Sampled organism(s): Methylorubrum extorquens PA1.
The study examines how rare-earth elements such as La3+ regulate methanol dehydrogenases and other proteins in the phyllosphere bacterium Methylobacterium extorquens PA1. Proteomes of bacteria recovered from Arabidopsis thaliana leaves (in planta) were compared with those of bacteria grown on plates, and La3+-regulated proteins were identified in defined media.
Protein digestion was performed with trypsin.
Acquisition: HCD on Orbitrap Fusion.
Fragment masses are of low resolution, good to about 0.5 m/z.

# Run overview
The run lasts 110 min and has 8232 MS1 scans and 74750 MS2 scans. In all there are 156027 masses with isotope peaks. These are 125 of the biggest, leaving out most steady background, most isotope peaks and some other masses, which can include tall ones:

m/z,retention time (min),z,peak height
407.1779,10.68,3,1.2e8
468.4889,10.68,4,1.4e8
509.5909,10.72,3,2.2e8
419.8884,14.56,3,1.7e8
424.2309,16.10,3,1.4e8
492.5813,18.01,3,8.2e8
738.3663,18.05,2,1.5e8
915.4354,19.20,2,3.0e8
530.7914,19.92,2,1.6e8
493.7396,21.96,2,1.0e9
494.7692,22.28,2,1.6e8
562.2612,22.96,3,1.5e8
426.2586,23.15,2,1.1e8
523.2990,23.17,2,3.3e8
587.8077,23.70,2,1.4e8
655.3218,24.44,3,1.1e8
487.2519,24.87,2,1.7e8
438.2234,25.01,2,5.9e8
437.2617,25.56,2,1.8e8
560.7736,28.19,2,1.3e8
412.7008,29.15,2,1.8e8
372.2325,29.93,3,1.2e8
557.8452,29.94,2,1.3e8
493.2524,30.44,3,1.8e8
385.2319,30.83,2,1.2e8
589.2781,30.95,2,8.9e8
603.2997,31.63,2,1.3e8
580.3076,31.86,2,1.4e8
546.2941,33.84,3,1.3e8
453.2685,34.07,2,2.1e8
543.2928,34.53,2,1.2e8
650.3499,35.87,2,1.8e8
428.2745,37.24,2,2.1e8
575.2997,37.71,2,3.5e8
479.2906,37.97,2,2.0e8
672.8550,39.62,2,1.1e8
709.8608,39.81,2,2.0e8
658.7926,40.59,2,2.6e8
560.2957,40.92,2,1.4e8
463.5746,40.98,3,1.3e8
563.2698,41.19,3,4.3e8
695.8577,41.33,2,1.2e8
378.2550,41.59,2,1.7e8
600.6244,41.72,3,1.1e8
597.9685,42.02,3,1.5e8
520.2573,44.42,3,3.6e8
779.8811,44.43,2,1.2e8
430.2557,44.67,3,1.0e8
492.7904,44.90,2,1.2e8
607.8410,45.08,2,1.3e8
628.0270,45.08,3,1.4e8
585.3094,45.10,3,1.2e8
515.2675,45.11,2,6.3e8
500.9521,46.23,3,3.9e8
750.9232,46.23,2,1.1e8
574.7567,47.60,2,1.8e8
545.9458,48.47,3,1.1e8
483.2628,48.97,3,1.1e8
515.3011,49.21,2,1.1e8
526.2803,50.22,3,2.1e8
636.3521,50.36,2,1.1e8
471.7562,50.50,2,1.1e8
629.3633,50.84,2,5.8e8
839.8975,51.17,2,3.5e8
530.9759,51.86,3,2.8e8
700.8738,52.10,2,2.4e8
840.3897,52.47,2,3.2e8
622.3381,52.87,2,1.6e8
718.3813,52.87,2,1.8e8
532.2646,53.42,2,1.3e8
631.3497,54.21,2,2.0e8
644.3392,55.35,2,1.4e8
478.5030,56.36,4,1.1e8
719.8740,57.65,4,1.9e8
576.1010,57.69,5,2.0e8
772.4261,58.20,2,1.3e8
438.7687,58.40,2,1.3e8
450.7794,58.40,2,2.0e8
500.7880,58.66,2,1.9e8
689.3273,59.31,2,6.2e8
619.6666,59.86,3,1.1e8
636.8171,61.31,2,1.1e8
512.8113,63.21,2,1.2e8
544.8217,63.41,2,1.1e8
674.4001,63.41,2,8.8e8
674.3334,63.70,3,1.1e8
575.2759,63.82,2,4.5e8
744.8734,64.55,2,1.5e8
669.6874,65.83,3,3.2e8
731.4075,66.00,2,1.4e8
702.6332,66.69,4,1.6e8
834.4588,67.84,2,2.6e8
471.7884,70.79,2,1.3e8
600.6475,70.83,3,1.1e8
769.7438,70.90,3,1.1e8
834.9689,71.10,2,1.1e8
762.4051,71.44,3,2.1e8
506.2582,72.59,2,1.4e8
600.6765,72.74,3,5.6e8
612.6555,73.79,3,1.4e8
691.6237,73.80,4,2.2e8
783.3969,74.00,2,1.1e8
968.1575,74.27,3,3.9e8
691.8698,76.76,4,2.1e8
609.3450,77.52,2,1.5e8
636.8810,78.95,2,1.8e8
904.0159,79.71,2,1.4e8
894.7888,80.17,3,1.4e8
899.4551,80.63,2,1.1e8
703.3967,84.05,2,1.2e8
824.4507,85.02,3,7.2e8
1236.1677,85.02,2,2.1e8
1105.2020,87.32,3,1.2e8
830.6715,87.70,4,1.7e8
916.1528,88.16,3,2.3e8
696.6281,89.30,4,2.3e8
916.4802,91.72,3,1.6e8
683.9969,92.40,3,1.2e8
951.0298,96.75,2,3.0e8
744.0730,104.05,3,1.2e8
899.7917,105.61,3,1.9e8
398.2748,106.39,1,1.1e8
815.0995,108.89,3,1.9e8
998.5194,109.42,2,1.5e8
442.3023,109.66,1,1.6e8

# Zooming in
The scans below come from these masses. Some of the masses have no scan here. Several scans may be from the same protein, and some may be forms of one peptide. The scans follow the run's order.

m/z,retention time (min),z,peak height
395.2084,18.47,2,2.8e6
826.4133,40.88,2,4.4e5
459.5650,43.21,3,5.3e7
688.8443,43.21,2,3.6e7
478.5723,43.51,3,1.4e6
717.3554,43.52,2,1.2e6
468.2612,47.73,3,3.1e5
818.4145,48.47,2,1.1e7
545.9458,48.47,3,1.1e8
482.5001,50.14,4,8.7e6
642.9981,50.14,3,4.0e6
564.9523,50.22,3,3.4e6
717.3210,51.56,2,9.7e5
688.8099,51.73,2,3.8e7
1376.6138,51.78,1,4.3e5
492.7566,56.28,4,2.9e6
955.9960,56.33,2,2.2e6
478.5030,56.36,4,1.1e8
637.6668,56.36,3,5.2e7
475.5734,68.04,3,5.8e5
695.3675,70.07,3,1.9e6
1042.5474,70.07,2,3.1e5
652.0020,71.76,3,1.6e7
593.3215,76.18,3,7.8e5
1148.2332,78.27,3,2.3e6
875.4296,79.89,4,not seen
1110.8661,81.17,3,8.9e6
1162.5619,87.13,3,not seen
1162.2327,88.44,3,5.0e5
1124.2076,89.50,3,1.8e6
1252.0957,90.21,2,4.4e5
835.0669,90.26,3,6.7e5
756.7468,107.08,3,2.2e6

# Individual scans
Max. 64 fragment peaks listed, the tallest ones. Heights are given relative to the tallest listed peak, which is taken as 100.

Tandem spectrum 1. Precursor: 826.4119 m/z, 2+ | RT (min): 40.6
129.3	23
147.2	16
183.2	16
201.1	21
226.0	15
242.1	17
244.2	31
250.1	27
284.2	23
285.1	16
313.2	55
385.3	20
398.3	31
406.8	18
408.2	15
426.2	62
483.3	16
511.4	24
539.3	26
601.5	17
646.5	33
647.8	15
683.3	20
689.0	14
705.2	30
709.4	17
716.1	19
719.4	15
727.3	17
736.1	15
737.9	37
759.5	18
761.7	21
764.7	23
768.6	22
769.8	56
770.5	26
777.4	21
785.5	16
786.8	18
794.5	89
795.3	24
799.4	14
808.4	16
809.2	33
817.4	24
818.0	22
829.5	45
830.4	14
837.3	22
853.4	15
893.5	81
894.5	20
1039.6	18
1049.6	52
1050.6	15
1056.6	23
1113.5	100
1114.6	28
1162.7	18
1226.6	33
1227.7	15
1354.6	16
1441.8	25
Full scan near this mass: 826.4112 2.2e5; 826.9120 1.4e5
Matched peaks:
- y9, 1113.5
- y7, 893.5
- b5, 426.2
- y14²⁺, 769.8
- y10, 1226.6
- a5, 398.3
- y9 M+1, 1114.6
- b6, 539.3
- y13, 1441.8
- a6, 511.4
- precursor-H2O²⁺, 817.4
- y8, 1056.6
- y2, 284.2
- y3, 385.3
- y7 M+1, 894.5
- b8, 759.5
- y1, 147.2
- a2, 183.2
- y12, 1354.6
- y10 M+1, 1227.7
- b5-H2O, 408.2
Sequence: IPSGAIGYPM[+15.9949]TYTHK
Probability: 99%
Protein: Methanol dehydrogenase, alpha subunit (mxaF, A0A1P8QPB7, Methylorubrum extorquens)

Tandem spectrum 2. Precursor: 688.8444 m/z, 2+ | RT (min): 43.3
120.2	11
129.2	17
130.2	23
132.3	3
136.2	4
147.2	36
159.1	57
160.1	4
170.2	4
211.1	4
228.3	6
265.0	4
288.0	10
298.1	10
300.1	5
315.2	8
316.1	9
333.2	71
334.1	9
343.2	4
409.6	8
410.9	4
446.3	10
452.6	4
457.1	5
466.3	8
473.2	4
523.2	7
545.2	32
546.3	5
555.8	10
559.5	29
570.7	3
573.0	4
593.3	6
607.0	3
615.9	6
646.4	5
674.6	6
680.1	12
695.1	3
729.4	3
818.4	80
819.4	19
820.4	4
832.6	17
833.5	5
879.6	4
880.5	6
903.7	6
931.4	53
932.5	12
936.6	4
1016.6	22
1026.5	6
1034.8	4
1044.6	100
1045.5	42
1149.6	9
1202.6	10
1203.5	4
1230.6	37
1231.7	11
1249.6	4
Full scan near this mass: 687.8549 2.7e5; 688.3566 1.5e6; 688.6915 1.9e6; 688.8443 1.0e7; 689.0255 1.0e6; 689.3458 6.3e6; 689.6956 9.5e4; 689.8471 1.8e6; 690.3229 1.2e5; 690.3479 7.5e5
Matched peaks:
- b10, 1044.6
- b8, 818.4
- y2, 333.2
- imm. W, 159.1
- b9, 931.4
- b10 M+1, 1045.5
- b11, 1230.6
- y1, 147.2
- b5, 545.2
- y4, 559.5
- y1-NH3, 130.2
- y9-H2O or a10, 1016.6
- b8 M+1, 819.4
- y7, 832.6
- y1-H2O, 129.2
- b9 M+1, 932.5
- precursor-H2O²⁺, 680.1
- b11 M+1, 1231.7
- a11, 1202.6
- y3, 446.3
- y10, 1149.6
- a3 or y2-H2O, 315.2
- b8²⁺, 409.6
- b11²⁺, 615.9
- b2, 228.3
- b10-H2O, 1026.5
- b6, 646.4
- y7 M+1, 833.5
- b5 M+1, 546.3
- b2-NH3, 211.1
- b3, 343.2
Sequence: ARDSDTGDLLWK
Probability: 99%
Protein: Methanol dehydrogenase, alpha subunit (mxaF, A0A1P8QPB7, Methylorubrum extorquens)

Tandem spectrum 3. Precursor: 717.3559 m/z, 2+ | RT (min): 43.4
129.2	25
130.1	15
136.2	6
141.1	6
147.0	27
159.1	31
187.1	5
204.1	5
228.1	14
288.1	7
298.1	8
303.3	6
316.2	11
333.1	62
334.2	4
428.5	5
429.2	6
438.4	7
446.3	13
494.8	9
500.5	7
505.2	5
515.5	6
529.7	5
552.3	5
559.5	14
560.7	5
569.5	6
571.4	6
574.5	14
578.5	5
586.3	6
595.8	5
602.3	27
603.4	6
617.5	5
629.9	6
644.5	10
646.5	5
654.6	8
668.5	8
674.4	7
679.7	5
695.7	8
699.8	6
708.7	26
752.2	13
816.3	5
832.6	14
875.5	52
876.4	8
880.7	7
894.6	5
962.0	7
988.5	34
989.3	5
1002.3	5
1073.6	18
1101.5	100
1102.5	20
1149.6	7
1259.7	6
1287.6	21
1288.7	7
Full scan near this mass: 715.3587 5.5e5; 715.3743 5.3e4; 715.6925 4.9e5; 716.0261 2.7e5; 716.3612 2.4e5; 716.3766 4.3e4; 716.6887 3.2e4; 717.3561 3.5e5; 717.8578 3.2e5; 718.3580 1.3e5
Matched peaks: no assignments
Sequence: unidentified

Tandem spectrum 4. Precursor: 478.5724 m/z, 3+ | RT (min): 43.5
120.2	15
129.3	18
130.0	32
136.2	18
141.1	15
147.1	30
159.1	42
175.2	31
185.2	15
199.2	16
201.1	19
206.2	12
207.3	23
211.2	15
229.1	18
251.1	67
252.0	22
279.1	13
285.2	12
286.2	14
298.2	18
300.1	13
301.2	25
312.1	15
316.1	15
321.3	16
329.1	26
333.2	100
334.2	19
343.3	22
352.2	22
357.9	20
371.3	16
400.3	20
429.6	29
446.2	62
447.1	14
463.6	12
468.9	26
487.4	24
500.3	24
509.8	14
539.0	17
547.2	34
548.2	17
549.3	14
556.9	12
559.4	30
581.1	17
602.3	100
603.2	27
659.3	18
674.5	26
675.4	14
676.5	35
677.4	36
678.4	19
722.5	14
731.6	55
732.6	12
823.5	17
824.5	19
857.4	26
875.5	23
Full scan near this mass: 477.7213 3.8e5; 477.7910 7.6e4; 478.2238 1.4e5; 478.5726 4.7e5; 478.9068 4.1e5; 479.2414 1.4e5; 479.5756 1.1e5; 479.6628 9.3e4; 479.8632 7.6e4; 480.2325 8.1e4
Compared with scan 2, this peptide measures about 57.02 Da heavier. Shared peaks include that scan's y1, y2, y3 and y4. Moved by the same mass: scan 2's b2 to 285.2, b3 to 400.3, b5 to 602.3, b8 to 875.5.
Matched peaks:
- b5, 602.3
- y2, 333.2
- y3, 446.2
- y6, 731.6
- imm. W, 159.1
- y4, 559.4
- y1, 147.1
- b5 M+1, 603.2
- y5, 674.5
- b4, 487.4
- b8, 875.5
- b6²⁺, 352.2
- b3, 400.3
- b1 or y1-H2O, 129.3
- y5 M+1, 675.4
- y3 M+1, 447.1
- b2, 285.2
- y6 M+1, 732.6
Sequence: [+57.0215]-ARDSDTGDLLWK
Probability: 70%
Also possible: something unlisted - 30%
Protein: Methanol dehydrogenase, alpha subunit (mxaF, A0A1P8QPB7, Methylorubrum extorquens), if the peptide is right

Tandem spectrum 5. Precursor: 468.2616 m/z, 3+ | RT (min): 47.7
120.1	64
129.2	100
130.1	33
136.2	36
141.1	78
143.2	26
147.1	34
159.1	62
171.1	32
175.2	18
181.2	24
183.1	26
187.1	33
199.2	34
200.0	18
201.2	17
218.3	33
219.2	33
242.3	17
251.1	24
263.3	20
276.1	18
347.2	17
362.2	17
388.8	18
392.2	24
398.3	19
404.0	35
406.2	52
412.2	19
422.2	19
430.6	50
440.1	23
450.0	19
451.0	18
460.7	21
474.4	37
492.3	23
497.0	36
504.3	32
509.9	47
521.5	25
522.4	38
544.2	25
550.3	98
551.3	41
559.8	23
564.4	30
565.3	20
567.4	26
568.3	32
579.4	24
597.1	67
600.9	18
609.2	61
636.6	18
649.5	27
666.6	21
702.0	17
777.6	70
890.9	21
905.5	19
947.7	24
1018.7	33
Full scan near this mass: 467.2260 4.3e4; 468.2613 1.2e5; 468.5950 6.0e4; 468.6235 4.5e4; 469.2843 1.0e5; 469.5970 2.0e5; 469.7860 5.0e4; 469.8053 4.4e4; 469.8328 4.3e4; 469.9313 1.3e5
Matched peaks:
- y1-H2O, 129.2
- y5, 550.3
- y8, 777.6
- imm. F, 120.1
- a2, 159.1
- y13²⁺, 609.2
- y11²⁺, 509.9
- y5 M+1, 551.3
- y10²⁺, 474.4
- y1, 147.1
- y11, 1018.7
- b2, 187.1
- y6, 649.5
- y10, 947.7
- y14²⁺, 666.6
- y3, 422.2
Sequence: ADPTAGLGAVGAFKK
Probability: 99%
Protein: Methanol dehydrogenase, alpha subunit (mxaF, A0A1P8QPB7, Methylorubrum extorquens)

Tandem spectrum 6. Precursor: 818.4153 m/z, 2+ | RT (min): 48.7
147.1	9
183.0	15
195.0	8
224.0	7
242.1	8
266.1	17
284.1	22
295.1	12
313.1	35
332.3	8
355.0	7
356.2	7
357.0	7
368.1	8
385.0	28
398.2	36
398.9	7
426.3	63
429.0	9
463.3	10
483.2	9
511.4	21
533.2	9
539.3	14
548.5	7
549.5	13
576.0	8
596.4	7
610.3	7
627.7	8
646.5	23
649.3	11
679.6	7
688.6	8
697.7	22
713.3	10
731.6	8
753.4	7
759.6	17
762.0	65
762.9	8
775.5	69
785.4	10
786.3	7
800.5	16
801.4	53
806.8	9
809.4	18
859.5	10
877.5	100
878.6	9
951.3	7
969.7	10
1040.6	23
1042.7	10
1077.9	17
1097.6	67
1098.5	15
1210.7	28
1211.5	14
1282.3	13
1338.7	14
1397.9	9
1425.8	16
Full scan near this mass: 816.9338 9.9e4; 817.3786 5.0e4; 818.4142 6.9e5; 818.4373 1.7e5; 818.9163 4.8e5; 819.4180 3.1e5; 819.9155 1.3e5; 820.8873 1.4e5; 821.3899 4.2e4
Relative to scan 1, this peptide measures about 15.99 Da lighter. The peaks in common include scan 1's b5, b6, b8, y1 and y2. Shifted by that mass: that scan's y7 to 877.5, y8 to 1040.6, y9 to 1097.6, y10 to 1210.7, y12 to 1338.7.
Matched peaks:
- y7, 877.5
- y9, 1097.6
- y14²⁺, 762.0
- b5, 426.3
- a5, 398.2
- y10, 1210.7
- y8, 1040.6
- y2, 284.1
- a6, 511.4
- precursor-H2O²⁺, 809.4
- y2-H2O, 266.1
- b8, 759.6
- y13, 1425.8
- y9 M+1, 1098.5
- y12, 1338.7
- b6, 539.3
- y10 M+1, 1211.5
- y9²⁺, 549.5
- y5, 649.3
- y7-H2O, 859.5
- y7 M+1, 878.6
- y1, 147.1
- y3-NH3, 368.1
- b7, 596.4
- y4, 548.5
Sequence: IPSGAIGYPMTYTHK
Probability: 99%
Protein: Methanol dehydrogenase, alpha subunit (mxaF, A0A1P8QPB7, Methylorubrum extorquens)

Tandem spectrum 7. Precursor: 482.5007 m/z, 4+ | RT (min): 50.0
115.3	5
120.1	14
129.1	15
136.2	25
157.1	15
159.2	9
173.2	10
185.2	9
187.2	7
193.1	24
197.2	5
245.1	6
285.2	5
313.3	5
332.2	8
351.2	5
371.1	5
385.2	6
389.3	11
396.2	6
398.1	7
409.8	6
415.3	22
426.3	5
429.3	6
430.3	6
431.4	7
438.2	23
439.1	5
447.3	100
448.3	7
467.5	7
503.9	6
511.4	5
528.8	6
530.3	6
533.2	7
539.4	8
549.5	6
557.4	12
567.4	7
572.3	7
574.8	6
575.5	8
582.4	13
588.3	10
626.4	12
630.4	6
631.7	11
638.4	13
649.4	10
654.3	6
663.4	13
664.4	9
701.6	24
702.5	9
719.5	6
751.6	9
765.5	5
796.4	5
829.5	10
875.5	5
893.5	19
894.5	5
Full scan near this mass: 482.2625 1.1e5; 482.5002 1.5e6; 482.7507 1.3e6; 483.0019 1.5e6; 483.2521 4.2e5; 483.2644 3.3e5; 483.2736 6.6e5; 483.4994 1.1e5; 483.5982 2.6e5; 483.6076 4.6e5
Relative to scan 1, the neutral mass is about 275.16 Da heavier. Recurring here: that scan's y3 and y7. Shifted by that mass: that scan's b5 to 701.6 (b7 here).
Matched peaks:
- y7²⁺, 447.3
- imm. Y, 136.2
- y3²⁺, 193.1
- b7, 701.6
- y7, 893.5
- y1-H2O, 129.1
- imm. F, 120.1
- y9²⁺ or b11-H2O²⁺, 557.4
- b3, 389.3
- y5 or y11²⁺, 649.4
- b7 M+1, 702.5
- b6, 630.4
- y4-H2O, 530.3
- y3, 385.2
- y8²⁺, 528.8
- y7 M+1, 894.5
- y6, 796.4
- y7-H2O, 875.5
Sequence: FKIPSGAIGYPM[+15.9949]TYTHK
Probability: 99%
Protein: Methanol dehydrogenase, alpha subunit (mxaF, A0A1P8QPB7, Methylorubrum extorquens)

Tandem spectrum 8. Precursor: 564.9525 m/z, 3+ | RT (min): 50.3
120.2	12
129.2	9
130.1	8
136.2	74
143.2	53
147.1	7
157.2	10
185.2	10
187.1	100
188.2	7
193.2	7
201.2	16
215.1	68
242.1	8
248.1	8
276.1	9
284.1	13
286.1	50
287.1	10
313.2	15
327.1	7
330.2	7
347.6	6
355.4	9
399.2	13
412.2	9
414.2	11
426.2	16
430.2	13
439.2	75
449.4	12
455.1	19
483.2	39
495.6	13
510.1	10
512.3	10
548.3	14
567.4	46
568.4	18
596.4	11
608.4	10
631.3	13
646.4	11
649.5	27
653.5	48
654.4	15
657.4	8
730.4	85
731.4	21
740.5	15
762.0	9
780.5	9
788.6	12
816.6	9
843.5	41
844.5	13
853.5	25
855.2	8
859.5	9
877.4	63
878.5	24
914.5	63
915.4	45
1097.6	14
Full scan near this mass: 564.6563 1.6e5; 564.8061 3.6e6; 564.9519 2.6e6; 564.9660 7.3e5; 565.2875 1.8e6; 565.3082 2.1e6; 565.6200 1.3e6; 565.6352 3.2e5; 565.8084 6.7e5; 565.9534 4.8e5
Relative to scan 6, this peptide measures about 57.02 Da heavier. Recurring here: scan 6's y1, y2, y4, y5, y7, y9 and y14²⁺. Shifted by that mass: scan 6's b5 to 483.2, b6 to 596.4, b7 to 653.5, b8 to 816.6.
Matched peaks:
- y7²⁺, 439.2
- imm. Y, 136.2
- y7, 877.4
- a1, 143.2
- b7, 653.5
- b5, 483.2
- y5, 649.5
- y7 M+1, 878.5
- b7 M+1, 654.4
- y9, 1097.6
- y4, 548.3
- y2, 284.1
- y5-H2O, 631.3
- b6, 596.4
- b4, 412.2
- b8, 816.6
- y6, 780.5
- y14²⁺, 762.0
- y1-H2O, 129.2
- b3, 355.4
- b5²⁺, 242.1
- y1, 147.1
- y3²⁺, 193.2
- y8³⁺, 347.6
Sequence: [+57.0215]-IPSGAIGYPMTYTHK
Probability: 75%
Also possible: something unlisted - 25%
Protein: Methanol dehydrogenase, alpha subunit (mxaF, A0A1P8QPB7, Methylorubrum extorquens), if the peptide is right

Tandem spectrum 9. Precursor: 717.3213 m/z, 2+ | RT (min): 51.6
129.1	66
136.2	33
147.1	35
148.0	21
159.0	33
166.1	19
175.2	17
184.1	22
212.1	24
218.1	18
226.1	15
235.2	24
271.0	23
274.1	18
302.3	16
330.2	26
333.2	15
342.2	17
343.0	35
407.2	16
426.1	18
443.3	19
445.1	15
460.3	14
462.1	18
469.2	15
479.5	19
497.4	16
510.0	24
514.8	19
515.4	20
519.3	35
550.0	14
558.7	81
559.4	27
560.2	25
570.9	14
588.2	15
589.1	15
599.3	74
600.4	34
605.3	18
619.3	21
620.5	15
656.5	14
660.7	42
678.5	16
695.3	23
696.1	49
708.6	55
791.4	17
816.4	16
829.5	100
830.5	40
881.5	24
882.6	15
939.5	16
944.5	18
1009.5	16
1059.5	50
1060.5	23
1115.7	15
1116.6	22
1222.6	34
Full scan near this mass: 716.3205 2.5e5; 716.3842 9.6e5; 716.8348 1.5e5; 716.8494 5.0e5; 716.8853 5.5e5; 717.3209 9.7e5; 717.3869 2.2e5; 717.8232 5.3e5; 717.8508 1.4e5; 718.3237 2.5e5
Matched peaks:
- y7, 829.5
- y1-H2O, 129.1
- precursor-H2O²⁺, 708.6
- y9, 1059.5
- y11²⁺, 660.7
- y7 M+1, 830.5
- y1, 147.1
- y4, 519.3
- y10, 1222.6
- imm. W, 159.0
- imm. Y, 136.2
- b2, 212.1
- y9 M+1, 1060.5
- a2, 184.1
- y8, 944.5
- b5, 605.3
- b7, 816.4
- y2, 333.2
Sequence: [+57.0215]-GPYDDPNVGEWK
Probability: 75%
Also possible: something unlisted - 25%
Protein: Methanol dehydrogenase, alpha subunit (mxaF, A0A1P8QPB7, Methylorubrum extorquens), if the peptide is right

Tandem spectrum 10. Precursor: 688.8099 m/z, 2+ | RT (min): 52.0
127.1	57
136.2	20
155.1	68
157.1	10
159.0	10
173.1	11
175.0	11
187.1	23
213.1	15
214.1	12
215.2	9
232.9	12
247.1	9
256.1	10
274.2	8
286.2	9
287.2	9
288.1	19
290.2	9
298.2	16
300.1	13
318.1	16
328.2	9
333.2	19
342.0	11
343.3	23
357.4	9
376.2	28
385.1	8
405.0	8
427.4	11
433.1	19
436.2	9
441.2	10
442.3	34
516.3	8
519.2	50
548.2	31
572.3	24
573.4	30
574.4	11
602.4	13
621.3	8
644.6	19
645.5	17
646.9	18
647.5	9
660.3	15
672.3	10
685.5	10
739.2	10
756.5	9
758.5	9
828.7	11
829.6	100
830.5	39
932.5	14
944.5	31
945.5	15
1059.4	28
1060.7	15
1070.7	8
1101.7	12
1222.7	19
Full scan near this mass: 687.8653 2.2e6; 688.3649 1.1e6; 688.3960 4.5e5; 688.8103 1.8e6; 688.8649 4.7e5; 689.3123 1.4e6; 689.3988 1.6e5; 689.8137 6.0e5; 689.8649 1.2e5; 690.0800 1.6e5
Matched peaks:
- y7, 829.6
- b2, 155.1
- a2, 127.1
- y4, 519.2
- y7 M+1, 830.5
- b5, 548.2
- y8, 944.5
- y9, 1059.4
- imm. Y, 136.2
- b4, 433.1
- y2, 333.2
- b3, 318.1
- y11²⁺, 660.3
- y8 M+1, 945.5
- b3-H2O, 300.1
- imm. W, 159.0
- a3, 290.2
- a4, 405.0
Sequence: GPYDDPNVGEWK
Probability: 99%
Protein: Methanol dehydrogenase, alpha subunit (mxaF, A0A1P8QPB7, Methylorubrum extorquens)

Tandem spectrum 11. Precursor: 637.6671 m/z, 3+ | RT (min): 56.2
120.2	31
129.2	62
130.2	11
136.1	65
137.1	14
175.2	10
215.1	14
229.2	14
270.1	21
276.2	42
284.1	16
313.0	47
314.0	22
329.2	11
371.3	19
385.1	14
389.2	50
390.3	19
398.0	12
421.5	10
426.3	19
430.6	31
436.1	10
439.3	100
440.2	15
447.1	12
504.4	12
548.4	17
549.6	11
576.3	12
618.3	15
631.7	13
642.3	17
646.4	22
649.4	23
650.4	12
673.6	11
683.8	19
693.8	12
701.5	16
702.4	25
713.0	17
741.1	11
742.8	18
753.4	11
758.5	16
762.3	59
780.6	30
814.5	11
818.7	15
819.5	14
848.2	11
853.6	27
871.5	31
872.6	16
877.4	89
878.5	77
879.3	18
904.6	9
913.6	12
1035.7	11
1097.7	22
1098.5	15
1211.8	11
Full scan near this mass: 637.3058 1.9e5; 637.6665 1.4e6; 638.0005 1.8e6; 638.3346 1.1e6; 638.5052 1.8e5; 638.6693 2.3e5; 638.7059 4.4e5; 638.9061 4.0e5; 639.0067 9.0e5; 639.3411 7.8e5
Relative to scan 7, this peptide measures about 15.99 Da lighter. The peaks in common include that scan's b3, b7 and y3. Shifted by that mass, divided by the ion's charge: that scan's y7 to 877.4, y7²⁺ to 439.3.
Matched peaks:
- y7²⁺, 439.3
- y7, 877.4
- imm. Y, 136.1
- y1-H2O, 129.2
- y14²⁺, 762.3
- b3, 389.2
- b2, 276.2
- imm. F, 120.2
- b9, 871.5
- b9-H2O, 853.6
- y5, 649.4
- y9, 1097.7
- b3-H2O, 371.3
- y4, 548.4
- b7, 701.5
- y2, 284.1
- b9 M+1, 872.6
- y9 M+1, 1098.5
- y15²⁺, 818.7
- y3, 385.1
- y12³⁺, 447.1
- y5 M+1, 650.4
- b8 or b15²⁺, 814.5
Sequence: FKIPSGAIGYPMTYTHK
Probability: 99%
Protein: Methanol dehydrogenase, alpha subunit (mxaF, A0A1P8QPB7, Methylorubrum extorquens)

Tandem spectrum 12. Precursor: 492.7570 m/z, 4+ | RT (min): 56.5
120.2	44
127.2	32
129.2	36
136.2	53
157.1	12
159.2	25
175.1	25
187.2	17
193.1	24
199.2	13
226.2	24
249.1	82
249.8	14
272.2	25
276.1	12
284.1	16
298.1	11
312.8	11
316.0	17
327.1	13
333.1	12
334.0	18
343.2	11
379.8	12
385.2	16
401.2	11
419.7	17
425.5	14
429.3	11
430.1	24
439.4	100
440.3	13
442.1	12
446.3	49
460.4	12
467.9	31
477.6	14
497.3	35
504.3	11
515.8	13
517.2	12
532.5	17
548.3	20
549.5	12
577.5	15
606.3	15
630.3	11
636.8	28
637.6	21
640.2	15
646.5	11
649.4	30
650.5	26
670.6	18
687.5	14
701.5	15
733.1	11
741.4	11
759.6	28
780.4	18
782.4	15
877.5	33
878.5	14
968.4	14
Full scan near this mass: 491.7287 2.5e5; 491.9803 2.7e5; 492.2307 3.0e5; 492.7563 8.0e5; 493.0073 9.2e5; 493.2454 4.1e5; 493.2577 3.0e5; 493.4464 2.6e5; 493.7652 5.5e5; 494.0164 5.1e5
Against scan 11, the neutral mass is about 57.02 Da heavier. Recurring here: scan 11's y2, y3, y4, y5, y7 and y7²⁺. Shifted by that mass: that scan's b3 to 446.3.
Matched peaks:
- y7²⁺, 439.4
- imm. Y, 136.2
- b3, 446.3
- imm. F, 120.2
- y1-H2O, 129.2
- y7, 877.5
- y5, 649.4
- b4²⁺, 272.2
- y3²⁺, 193.1
- y4, 548.3
- y6, 780.4
- y3, 385.2
- y2, 284.1
- y7 M+1, 878.5
- b6, 687.5
- b7²⁺, 379.8
- b7-NH3, 741.4
- b3-NH3, 429.3
Sequence: [+57.0215]-FKIPSGAIGYPMTYTHK
Probability: 75%
Also possible: something unlisted - 25%
Protein: Methanol dehydrogenase, alpha subunit (mxaF, A0A1P8QPB7, Methylorubrum extorquens), if the peptide is right

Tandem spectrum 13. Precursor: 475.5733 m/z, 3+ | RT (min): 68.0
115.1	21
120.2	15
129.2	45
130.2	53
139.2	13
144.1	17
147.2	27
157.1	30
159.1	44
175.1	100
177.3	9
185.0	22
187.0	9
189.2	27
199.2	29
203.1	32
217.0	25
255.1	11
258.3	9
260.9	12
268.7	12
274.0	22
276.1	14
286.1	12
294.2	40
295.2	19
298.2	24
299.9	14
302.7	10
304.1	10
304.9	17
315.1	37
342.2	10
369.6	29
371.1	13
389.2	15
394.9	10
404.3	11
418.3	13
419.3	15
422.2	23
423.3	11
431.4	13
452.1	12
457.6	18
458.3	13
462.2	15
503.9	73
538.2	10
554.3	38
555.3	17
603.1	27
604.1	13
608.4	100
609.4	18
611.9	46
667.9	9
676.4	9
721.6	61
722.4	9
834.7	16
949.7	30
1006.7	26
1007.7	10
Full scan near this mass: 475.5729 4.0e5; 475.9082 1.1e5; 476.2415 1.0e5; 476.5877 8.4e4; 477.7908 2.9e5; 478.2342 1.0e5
Matched peaks:
- a2, 175.1
- y4, 608.4
- y8²⁺, 503.9
- y5, 721.6
- y10²⁺, 611.9
- y1-H2O, 129.2
- imm. W, 159.1
- y2, 294.2
- y9²⁺, 554.3
- b2, 203.1
- y7, 949.7
- y1, 147.2
- y8, 1006.7
- y3, 422.2
- y4 M+1, 609.4
- y4²⁺, 304.9
- y6, 834.7
- b4, 419.3
- imm. F, 120.2
- y2-H2O, 276.1
- y3-H2O, 404.3
- y8 M+1, 1007.7
- y5 M+1, 722.4
Sequence: DSDTGDLLWKFK
Probability: 99%
Protein: Methanol dehydrogenase, alpha subunit (mxaF, A0A1P8QPB7, Methylorubrum extorquens)

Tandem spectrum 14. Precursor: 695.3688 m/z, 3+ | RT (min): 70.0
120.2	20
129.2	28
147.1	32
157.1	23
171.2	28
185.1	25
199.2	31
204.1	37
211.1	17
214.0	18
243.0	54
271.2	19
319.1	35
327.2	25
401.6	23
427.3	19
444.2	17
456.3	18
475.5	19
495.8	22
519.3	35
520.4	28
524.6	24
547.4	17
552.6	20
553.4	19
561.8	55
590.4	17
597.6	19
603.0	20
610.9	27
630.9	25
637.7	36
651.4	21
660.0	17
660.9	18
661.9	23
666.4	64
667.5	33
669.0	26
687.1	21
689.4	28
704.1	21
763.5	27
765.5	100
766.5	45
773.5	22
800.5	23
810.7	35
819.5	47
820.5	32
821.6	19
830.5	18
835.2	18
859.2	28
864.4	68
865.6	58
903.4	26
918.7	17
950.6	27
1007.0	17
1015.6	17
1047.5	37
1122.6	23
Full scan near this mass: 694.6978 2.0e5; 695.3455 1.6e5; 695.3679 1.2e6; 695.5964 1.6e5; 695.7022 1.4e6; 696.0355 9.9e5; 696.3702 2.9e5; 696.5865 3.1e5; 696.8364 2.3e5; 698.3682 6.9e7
Matched peaks:
- y7, 765.5
- y8, 864.4
- y6, 666.4
- b7, 819.5
- y7 M+1, 766.5
- y2, 204.1
- y5, 519.3
- y3, 319.1
- y6 M+1, 667.5
- b7 M+1, 820.5
- y1, 147.1
- b12²⁺, 610.9
- b8, 950.6
- b3²⁺, 157.1
- b13-H2O²⁺, 651.4
- imm. F, 120.2
- b4, 427.3
- b4²⁺ or a2, 214.0
- b5, 590.4
Sequence: KLANYTQMGGGVVVFSLDGK
Probability: 99%
Protein: Methanol dehydrogenase, alpha subunit (mxaF, A0A1P8QPB7, Methylorubrum extorquens)

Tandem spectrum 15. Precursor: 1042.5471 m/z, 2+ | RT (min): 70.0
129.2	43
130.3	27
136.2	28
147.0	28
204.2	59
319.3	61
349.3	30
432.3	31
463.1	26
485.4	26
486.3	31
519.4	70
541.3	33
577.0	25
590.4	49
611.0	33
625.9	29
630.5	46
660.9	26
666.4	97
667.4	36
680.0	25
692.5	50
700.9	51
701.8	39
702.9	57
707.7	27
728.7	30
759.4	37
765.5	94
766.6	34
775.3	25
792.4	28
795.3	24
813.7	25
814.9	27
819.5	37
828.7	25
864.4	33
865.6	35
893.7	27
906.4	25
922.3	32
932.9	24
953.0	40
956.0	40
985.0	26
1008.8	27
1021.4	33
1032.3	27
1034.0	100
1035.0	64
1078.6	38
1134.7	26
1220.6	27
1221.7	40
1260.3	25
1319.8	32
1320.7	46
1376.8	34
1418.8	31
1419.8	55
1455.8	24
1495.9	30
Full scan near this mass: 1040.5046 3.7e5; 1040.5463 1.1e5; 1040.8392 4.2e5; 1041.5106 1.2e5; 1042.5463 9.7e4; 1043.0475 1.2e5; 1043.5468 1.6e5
The same neutral mass as scan 14, at another charge and at about the same time. Recurring here: that scan's b12²⁺, y1, y2, y3, y5, y6, y7 and y8.
Matched peaks:
- y6, 666.4
- y7, 765.5
- y5, 519.4
- y3, 319.3
- y2, 204.2
- b5, 590.4
- y1-H2O, 129.2
- b7, 819.5
- y6 M+1, 667.4
- y7 M+1, 766.6
- y8, 864.4
- b12²⁺, 611.0
- b13, 1319.8
- y18²⁺, 922.3
- y4, 432.3
- b14, 1418.8
- imm. Y, 136.2
- y1, 147.0
- b12, 1220.6
- y12, 1134.7
Sequence: KLANYTQMGGGVVVFSLDGK
Probability: 99%
Protein: Methanol dehydrogenase, alpha subunit (mxaF, A0A1P8QPB7, Methylorubrum extorquens)

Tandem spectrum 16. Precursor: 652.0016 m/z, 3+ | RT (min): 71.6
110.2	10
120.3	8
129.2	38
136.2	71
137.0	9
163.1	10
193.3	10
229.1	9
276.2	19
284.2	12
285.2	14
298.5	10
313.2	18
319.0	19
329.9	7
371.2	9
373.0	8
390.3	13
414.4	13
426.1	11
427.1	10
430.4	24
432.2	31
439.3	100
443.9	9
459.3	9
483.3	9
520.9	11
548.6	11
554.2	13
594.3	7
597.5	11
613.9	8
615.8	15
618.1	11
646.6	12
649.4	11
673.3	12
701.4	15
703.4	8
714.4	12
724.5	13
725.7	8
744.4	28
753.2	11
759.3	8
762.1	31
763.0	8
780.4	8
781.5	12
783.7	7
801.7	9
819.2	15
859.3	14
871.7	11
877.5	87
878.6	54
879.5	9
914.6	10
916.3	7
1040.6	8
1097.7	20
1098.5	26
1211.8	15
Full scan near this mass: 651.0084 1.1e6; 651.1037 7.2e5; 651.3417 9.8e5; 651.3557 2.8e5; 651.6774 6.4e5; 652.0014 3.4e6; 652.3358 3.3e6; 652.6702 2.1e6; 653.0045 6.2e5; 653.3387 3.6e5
Against scan 11, this peptide measures about 43.00 Da heavier. Shared peaks include that scan's y2, y5, y7, y7²⁺, y9 and y14²⁺. Moved by the same mass: scan 11's b2 to 319.0, b3 to 432.2, b7 to 744.4, b9 to 914.6.
Matched peaks:
- y7²⁺, 439.3
- y7, 877.5
- imm. Y, 136.2
- y7 M+1, 878.6
- y1-H2O, 129.2
- y14²⁺, 762.1
- b3, 432.2
- b7, 744.4
- y9, 1097.7
- b2, 319.0
- b6, 673.3
- y2, 284.2
- y8²⁺, 520.9
- y5, 649.4
- y3²⁺, 193.3
- b9, 914.6
- imm. H, 110.2
- a1, 163.1
- y6, 780.4
- y8, 1040.6
- imm. F, 120.3
- b7²⁺, 373.0
Sequence: [+43.0058]-FKIPSGAIGYPMTYTHK
Probability: 85%
Also possible: something unlisted - 15%
Protein: Methanol dehydrogenase, alpha subunit (mxaF, A0A1P8QPB7, Methylorubrum extorquens)

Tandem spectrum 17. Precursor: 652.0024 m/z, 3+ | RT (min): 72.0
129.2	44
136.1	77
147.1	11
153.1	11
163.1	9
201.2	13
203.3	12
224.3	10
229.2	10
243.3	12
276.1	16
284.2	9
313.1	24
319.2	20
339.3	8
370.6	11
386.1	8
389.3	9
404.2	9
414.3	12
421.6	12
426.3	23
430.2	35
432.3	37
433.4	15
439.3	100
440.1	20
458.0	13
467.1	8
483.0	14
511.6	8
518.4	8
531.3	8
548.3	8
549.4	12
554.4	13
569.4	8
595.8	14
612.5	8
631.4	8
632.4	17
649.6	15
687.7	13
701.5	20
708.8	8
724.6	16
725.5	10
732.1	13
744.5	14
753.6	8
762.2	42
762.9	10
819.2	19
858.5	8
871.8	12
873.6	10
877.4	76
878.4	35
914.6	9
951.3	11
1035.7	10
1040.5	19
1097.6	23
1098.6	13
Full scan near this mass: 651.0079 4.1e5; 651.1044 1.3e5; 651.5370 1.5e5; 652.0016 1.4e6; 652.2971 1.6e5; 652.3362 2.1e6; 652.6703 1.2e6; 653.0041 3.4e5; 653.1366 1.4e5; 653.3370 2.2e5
The same precursor as scan 16 and at about the same time. The peaks in common include that scan's b7, b9, y2, y7, y7²⁺, y8, y9 and y14²⁺.
Matched peaks:
- y7²⁺, 439.3
- imm. Y, 136.1
- y7, 877.4
- y1-H2O, 129.2
- y14²⁺, 762.2
- b3, 432.3
- y7 M+1, 878.4
- y9, 1097.6
- b2, 319.2
- y8, 1040.5
- y5-NH3 or y11-H2O²⁺, 632.4
- b3 M+1, 433.4
- b7, 744.5
- y9 M+1, 1098.6
- b9²⁺, 458.0
- b3-H2O, 414.3
- y9²⁺, 549.4
- y1, 147.1
- a3 or y10³⁺, 404.2
- b9, 914.6
- y2, 284.2
- a1, 163.1
- y5-H2O, 631.4
- y4, 548.3
- y4-NH3, 531.3
Sequence: [+43.0058]-FKIPSGAIGYPMTYTHK
Probability: 75%
Also possible: something unlisted - 25%
Protein: Methanol dehydrogenase, alpha subunit (mxaF, A0A1P8QPB7, Methylorubrum extorquens), if the peptide is right

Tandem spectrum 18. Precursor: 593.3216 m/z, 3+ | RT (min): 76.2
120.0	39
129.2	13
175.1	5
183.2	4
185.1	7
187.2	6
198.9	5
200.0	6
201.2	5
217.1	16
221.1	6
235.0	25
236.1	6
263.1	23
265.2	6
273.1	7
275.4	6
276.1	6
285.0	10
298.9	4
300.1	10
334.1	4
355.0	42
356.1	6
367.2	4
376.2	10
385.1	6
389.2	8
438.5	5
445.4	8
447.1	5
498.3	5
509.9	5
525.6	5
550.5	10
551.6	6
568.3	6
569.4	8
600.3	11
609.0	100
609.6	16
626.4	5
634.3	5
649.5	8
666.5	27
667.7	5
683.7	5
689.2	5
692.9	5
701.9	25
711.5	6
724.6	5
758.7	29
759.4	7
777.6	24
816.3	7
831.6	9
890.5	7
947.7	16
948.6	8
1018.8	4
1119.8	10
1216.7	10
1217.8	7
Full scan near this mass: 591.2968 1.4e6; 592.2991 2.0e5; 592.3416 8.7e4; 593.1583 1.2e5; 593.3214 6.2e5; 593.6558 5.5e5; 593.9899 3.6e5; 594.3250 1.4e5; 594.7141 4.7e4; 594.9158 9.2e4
Against scan 5, the neutral mass is about 375.18 Da heavier. Recurring here: that scan's y5, y6, y8, y10, y11, y11²⁺, y13²⁺ and y14²⁺.
Matched peaks:
- y13²⁺, 609.0
- imm. F, 120.0
- y16²⁺, 758.7
- y14²⁺, 666.5
- y15²⁺, 701.9
- y8, 777.6
- b2, 263.1
- y10, 947.7
- y1-H2O, 129.2
- y13-H2O²⁺ or y13-NH3²⁺, 600.3
- y12, 1119.8
- y5, 550.5
- b3, 376.2
- y13, 1216.7
- b8, 831.6
- y8²⁺, 389.2
- y6, 649.5
- y10 M+1, 948.6
- y13 M+1, 1217.8
- y9, 890.5
- y2, 275.4
- y11²⁺, 509.9
- y11, 1018.8
Sequence: FDLADPTAGLGAVGAFKK
Probability: 99%
Protein: Methanol dehydrogenase, alpha subunit (mxaF, A0A1P8QPB7, Methylorubrum extorquens)

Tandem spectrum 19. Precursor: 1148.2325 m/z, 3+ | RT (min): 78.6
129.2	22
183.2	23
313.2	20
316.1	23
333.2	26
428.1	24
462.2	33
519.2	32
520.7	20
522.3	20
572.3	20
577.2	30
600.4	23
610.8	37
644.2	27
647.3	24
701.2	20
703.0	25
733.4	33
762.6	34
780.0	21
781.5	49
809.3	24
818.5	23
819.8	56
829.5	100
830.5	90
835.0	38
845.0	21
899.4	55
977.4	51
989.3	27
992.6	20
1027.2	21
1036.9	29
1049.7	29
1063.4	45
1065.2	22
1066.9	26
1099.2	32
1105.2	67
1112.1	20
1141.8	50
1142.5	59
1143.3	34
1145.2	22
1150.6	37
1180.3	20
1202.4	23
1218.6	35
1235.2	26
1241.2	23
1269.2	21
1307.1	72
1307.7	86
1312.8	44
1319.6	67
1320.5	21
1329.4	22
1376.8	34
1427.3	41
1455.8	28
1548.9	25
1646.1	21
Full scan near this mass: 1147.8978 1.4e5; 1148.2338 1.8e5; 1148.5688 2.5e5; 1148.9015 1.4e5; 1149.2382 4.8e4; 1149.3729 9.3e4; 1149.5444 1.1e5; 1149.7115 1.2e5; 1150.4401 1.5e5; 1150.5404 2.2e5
Matched peaks:
- b25²⁺, 1307.1
- b13, 1319.6
- precursor-H2O³⁺, 1142.5
- y25²⁺, 1312.8
- y27²⁺, 1427.3
- b12²⁺, 610.8
- y23²⁺, 1218.6
- y26²⁺, 1376.8
- y3, 462.2
- y6, 733.4
- y4, 519.2
- y2, 333.2
- b15-NH3, 1548.9
- y5-H2O, 600.4
- y1-H2O, 129.2
- b5-H2O, 572.3
- y20²⁺, 1112.1
- b3, 313.2
Sequence: KLANYTQMGGGVVVFSLDGKGPYDDPN[+0.9840]VGEWK
Probability: 45%
Also possible: KLANYTQMGGGVVVFSLDGKGPYDDPNVGEWK isolated at M+1 - 30%; something unlisted - 25%
Protein: Methanol dehydrogenase, alpha subunit (mxaF, A0A1P8QPB7, Methylorubrum extorquens), if the peptide is right

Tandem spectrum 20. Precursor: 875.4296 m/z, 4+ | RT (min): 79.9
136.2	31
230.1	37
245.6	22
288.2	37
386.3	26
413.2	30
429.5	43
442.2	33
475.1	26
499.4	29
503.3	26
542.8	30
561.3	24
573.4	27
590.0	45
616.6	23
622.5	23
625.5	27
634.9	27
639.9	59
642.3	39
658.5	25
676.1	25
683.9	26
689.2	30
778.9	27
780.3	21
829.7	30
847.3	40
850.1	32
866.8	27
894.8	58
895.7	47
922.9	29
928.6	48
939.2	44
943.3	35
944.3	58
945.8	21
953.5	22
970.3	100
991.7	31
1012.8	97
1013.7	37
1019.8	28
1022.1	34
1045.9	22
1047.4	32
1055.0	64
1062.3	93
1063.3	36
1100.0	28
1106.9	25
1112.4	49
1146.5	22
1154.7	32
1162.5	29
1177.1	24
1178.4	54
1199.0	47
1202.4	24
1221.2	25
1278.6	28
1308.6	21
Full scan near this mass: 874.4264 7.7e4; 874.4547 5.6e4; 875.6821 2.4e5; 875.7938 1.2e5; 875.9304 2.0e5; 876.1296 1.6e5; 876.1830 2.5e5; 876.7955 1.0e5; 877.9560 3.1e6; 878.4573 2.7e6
Matched peaks: no assignments
Sequence: no reliable match

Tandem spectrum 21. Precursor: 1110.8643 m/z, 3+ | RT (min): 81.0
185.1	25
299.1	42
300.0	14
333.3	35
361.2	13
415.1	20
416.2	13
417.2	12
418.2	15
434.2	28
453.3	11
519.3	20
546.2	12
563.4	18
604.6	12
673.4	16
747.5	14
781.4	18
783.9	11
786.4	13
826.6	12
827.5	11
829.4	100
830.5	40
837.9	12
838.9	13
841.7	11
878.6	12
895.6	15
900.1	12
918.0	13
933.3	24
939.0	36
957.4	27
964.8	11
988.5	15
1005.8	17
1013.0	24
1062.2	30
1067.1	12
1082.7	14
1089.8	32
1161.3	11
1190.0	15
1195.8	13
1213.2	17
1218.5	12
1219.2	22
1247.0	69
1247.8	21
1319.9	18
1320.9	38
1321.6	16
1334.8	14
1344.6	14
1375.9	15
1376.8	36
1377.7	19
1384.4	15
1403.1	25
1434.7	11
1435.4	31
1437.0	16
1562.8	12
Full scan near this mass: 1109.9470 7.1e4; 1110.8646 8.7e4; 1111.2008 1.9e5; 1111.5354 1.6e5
Matched peaks:
- y7, 829.4
- y24²⁺, 1247.0
- b3, 299.1
- y7 M+1, 830.5
- y17²⁺, 939.0
- y12, 1376.8
- y2, 333.3
- y19²⁺, 1062.2
- b2, 185.1
- y4, 519.3
- y12 M+1, 1377.7
- y11 or y25²⁺, 1319.9
- b5, 563.4
- b6-H2O, 673.4
- y22²⁺, 1190.0
- y26²⁺, 1384.4
- y16²⁺ or b8, 895.6
- y15²⁺, 838.9
- y23²⁺, 1218.5
- b5-NH3, 546.2
- y21²⁺, 1161.3
- y27²⁺ or b28²⁺, 1434.7
Sequence: LANYTQM[+15.9949]GGGVVVFSLDGKGPYDDPNVGEWK isolated at M+1
Probability: 70%
Also possible: LANYTQM[+15.9949]GGGVVVFSLDGKGPYDDPN[+0.9840]VGEWK - 5%; something unlisted - 25%
Protein: Methanol dehydrogenase, alpha subunit (mxaF, A0A1P8QPB7, Methylorubrum extorquens), if the peptide is right

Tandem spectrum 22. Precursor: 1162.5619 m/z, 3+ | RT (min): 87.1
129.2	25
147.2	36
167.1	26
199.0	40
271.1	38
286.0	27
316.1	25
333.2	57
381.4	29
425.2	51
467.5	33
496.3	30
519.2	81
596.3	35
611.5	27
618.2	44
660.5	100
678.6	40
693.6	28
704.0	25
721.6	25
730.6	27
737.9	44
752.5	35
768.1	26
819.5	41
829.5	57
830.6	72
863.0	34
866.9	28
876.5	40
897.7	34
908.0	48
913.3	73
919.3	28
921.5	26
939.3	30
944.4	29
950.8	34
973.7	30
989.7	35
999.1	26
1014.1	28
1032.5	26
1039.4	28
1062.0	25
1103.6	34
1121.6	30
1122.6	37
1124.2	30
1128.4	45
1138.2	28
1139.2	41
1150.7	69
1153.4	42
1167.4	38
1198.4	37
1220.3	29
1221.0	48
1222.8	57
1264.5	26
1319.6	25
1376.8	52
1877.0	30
Matched peaks: no assignments
Sequence: unassigned

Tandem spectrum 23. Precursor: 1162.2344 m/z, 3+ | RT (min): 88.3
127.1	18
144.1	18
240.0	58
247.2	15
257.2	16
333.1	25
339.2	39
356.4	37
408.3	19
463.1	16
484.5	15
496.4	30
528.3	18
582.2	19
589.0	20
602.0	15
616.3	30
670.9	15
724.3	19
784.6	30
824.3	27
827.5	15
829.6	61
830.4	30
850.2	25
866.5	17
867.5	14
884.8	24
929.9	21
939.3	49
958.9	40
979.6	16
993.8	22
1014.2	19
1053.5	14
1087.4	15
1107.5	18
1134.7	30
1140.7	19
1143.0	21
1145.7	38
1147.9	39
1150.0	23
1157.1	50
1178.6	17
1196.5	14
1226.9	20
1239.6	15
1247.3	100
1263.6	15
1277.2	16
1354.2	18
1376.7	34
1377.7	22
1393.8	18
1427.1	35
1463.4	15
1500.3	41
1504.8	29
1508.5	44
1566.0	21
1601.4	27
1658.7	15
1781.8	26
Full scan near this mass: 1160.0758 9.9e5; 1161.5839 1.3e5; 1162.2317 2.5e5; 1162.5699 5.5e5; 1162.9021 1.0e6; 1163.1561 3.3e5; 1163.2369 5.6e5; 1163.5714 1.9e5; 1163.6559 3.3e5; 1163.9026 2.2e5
Matched peaks:
- y7, 829.6
- y17²⁺, 939.3
- y28²⁺, 1508.5
- b3-NH3, 339.2
- b3, 356.4
- y27²⁺, 1427.1
- y12, 1376.7
- y7 M+1, 830.4
- b5-NH3, 616.3
- y13, 1504.8
- y2, 333.1
- y12 M+1, 1377.7
- b8, 993.8
- b10, 1107.5
- a1, 144.1
- a2, 257.2
- b12, 1263.6
Sequence: K[+43.0058]LANYTQMGGGVVVFSLDGKGPYDDPNVGEWK
Probability: 35%
Also possible: something unlisted - 65%
Protein: Methanol dehydrogenase, alpha subunit (mxaF, A0A1P8QPB7, Methylorubrum extorquens), if the peptide is right

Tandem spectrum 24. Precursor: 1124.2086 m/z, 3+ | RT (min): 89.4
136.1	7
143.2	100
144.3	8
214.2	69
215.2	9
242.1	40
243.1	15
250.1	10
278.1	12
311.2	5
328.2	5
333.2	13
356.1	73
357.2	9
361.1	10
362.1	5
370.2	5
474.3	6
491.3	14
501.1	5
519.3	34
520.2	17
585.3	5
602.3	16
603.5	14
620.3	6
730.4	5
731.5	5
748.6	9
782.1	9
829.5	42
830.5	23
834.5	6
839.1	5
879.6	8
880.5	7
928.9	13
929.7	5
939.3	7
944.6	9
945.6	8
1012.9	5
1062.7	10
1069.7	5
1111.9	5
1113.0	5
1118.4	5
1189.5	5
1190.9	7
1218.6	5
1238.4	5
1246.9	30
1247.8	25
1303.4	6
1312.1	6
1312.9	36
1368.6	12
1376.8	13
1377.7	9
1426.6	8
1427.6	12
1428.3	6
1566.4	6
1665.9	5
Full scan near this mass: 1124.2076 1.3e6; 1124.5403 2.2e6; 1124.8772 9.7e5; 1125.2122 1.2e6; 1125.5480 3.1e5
Against scan 10, this peptide measures about 1994.00 Da heavier. Shared peaks include that scan's y2, y7 and y8.
Matched peaks:
- a1, 143.2
- b3, 356.1
- a2, 214.2
- y7, 829.5
- b2, 242.1
- y4 or b4, 519.3
- y24²⁺, 1246.9
- y7 M+1, 830.5
- b5-H2O, 602.3
- a4, 491.3
- y2, 333.2
- y12, 1376.8
- b26-H2O²⁺ or b26-NH3²⁺, 1368.6
- y12 M+1, 1377.7
- b3 M+1, 357.2
- b6, 748.6
- y8, 944.6
- b7, 879.6
- y27²⁺ or b27²⁺, 1426.6
- y17²⁺, 939.3
- imm. Y, 136.1
- b5, 620.3
- y25²⁺, 1312.1
- y20²⁺, 1111.9
- precursor-H2O³⁺, 1118.4
- b6-H2O, 730.4
- y22²⁺, 1189.5
- a3, 328.2
Sequence: [+57.0215]-LANYTQMGGGVVVFSLDGKGPYDDPNVGEWK
Probability: 70%
Also possible: something unlisted - 30%
Protein: Methanol dehydrogenase, alpha subunit (mxaF, A0A1P8QPB7, Methylorubrum extorquens), if the peptide is right

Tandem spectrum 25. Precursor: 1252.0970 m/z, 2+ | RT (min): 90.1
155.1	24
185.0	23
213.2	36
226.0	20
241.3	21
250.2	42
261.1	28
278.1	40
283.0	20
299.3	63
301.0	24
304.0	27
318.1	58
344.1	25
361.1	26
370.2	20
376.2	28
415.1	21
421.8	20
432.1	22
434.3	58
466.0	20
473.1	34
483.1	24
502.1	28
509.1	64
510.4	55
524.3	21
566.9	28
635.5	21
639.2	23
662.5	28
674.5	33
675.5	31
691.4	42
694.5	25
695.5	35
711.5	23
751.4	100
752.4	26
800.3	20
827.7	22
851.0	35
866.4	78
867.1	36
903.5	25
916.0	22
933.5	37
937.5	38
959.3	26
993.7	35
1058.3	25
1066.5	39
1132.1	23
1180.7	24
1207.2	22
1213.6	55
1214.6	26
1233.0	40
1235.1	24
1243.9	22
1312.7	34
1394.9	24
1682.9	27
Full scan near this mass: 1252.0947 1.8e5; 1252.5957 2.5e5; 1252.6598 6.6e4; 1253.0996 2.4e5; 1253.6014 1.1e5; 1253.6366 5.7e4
Matched peaks:
- y7, 751.4
- y8, 866.4
- y4, 509.1
- b3, 299.3
- y11, 1213.6
- b6, 691.4
- y10, 1066.5
- b10, 993.7
- y12, 1312.7
- y7 M+1, 752.4
- y11 M+1, 1214.6
- y6, 694.5
Sequence: LANYTQMGGGVVVFSLDGKGPYDD
Probability: 90%
Protein: Methanol dehydrogenase, alpha subunit (mxaF, A0A1P8QPB7, Methylorubrum extorquens)

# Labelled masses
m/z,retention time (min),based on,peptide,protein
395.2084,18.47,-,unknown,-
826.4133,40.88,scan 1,IPSGAIGYPM[+15.9949]TYTHK,mxaF
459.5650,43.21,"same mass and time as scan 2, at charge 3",ARDSDTGDLLWK,mxaF
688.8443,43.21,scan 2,ARDSDTGDLLWK,mxaF
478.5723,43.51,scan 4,[+57.0215]-ARDSDTGDLLWK (uncertain),"mxaF, if the peptide is right"
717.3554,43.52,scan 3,unknown,-
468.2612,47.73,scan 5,ADPTAGLGAVGAFKK,mxaF
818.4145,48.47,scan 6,IPSGAIGYPMTYTHK,mxaF
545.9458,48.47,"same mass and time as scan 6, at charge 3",IPSGAIGYPMTYTHK,mxaF
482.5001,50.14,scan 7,FKIPSGAIGYPM[+15.9949]TYTHK,mxaF
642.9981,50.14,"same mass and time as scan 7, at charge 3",FKIPSGAIGYPM[+15.9949]TYTHK,mxaF
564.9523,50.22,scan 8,[+57.0215]-IPSGAIGYPMTYTHK (uncertain),"mxaF, if the peptide is right"
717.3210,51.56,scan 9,[+57.0215]-GPYDDPNVGEWK (uncertain),"mxaF, if the peptide is right"
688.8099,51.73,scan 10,GPYDDPNVGEWK,mxaF
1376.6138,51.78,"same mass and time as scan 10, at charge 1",GPYDDPNVGEWK,mxaF
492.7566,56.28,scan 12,[+57.0215]-FKIPSGAIGYPMTYTHK (uncertain),"mxaF, if the peptide is right"
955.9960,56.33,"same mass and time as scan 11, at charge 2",FKIPSGAIGYPMTYTHK,mxaF
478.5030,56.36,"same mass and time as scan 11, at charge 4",FKIPSGAIGYPMTYTHK,mxaF
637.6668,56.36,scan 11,FKIPSGAIGYPMTYTHK,mxaF
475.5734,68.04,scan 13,DSDTGDLLWKFK,mxaF
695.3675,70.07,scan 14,KLANYTQMGGGVVVFSLDGK,mxaF
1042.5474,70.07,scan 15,KLANYTQMGGGVVVFSLDGK,mxaF
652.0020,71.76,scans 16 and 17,[+43.0058]-FKIPSGAIGYPMTYTHK,mxaF
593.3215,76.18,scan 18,FDLADPTAGLGAVGAFKK,mxaF
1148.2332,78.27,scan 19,KLANYTQMGGGVVVFSLDGKGPYDDPN[+0.9840]VGEWK (only a guess),"mxaF, if the peptide is right"
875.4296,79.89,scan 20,unknown,-
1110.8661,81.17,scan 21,LANYTQM[+15.9949]GGGVVVFSLDGKGPYDDPNVGEWK isolated at M+1 (uncertain),"mxaF, if the peptide is right"
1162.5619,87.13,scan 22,unknown,-
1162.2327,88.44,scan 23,K[+43.0058]LANYTQMGGGVVVFSLDGKGPYDDPNVGEWK (only a guess),"mxaF, if the peptide is right"
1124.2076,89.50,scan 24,[+57.0215]-LANYTQMGGGVVVFSLDGKGPYDDPNVGEWK (uncertain),"mxaF, if the peptide is right"
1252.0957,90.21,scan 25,LANYTQMGGGVVVFSLDGKGPYDD,mxaF
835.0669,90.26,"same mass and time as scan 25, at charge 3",LANYTQMGGGVVVFSLDGKGPYDD,mxaF
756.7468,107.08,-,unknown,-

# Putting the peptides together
- Scans 1, 2, 5, 6, 7, 10, 11, 13, 14, 15, 16, 18 and 25: 9 peptides of Methanol dehydrogenase, alpha subunit (mxaF, A0A1P8QPB7, Methylorubrum extorquens). These scans cover residues 525-553 and 574-622 of its 626 residues. Scans 4, 8, 9, 12, 17, 19, 21, 23 and 24 may belong here too.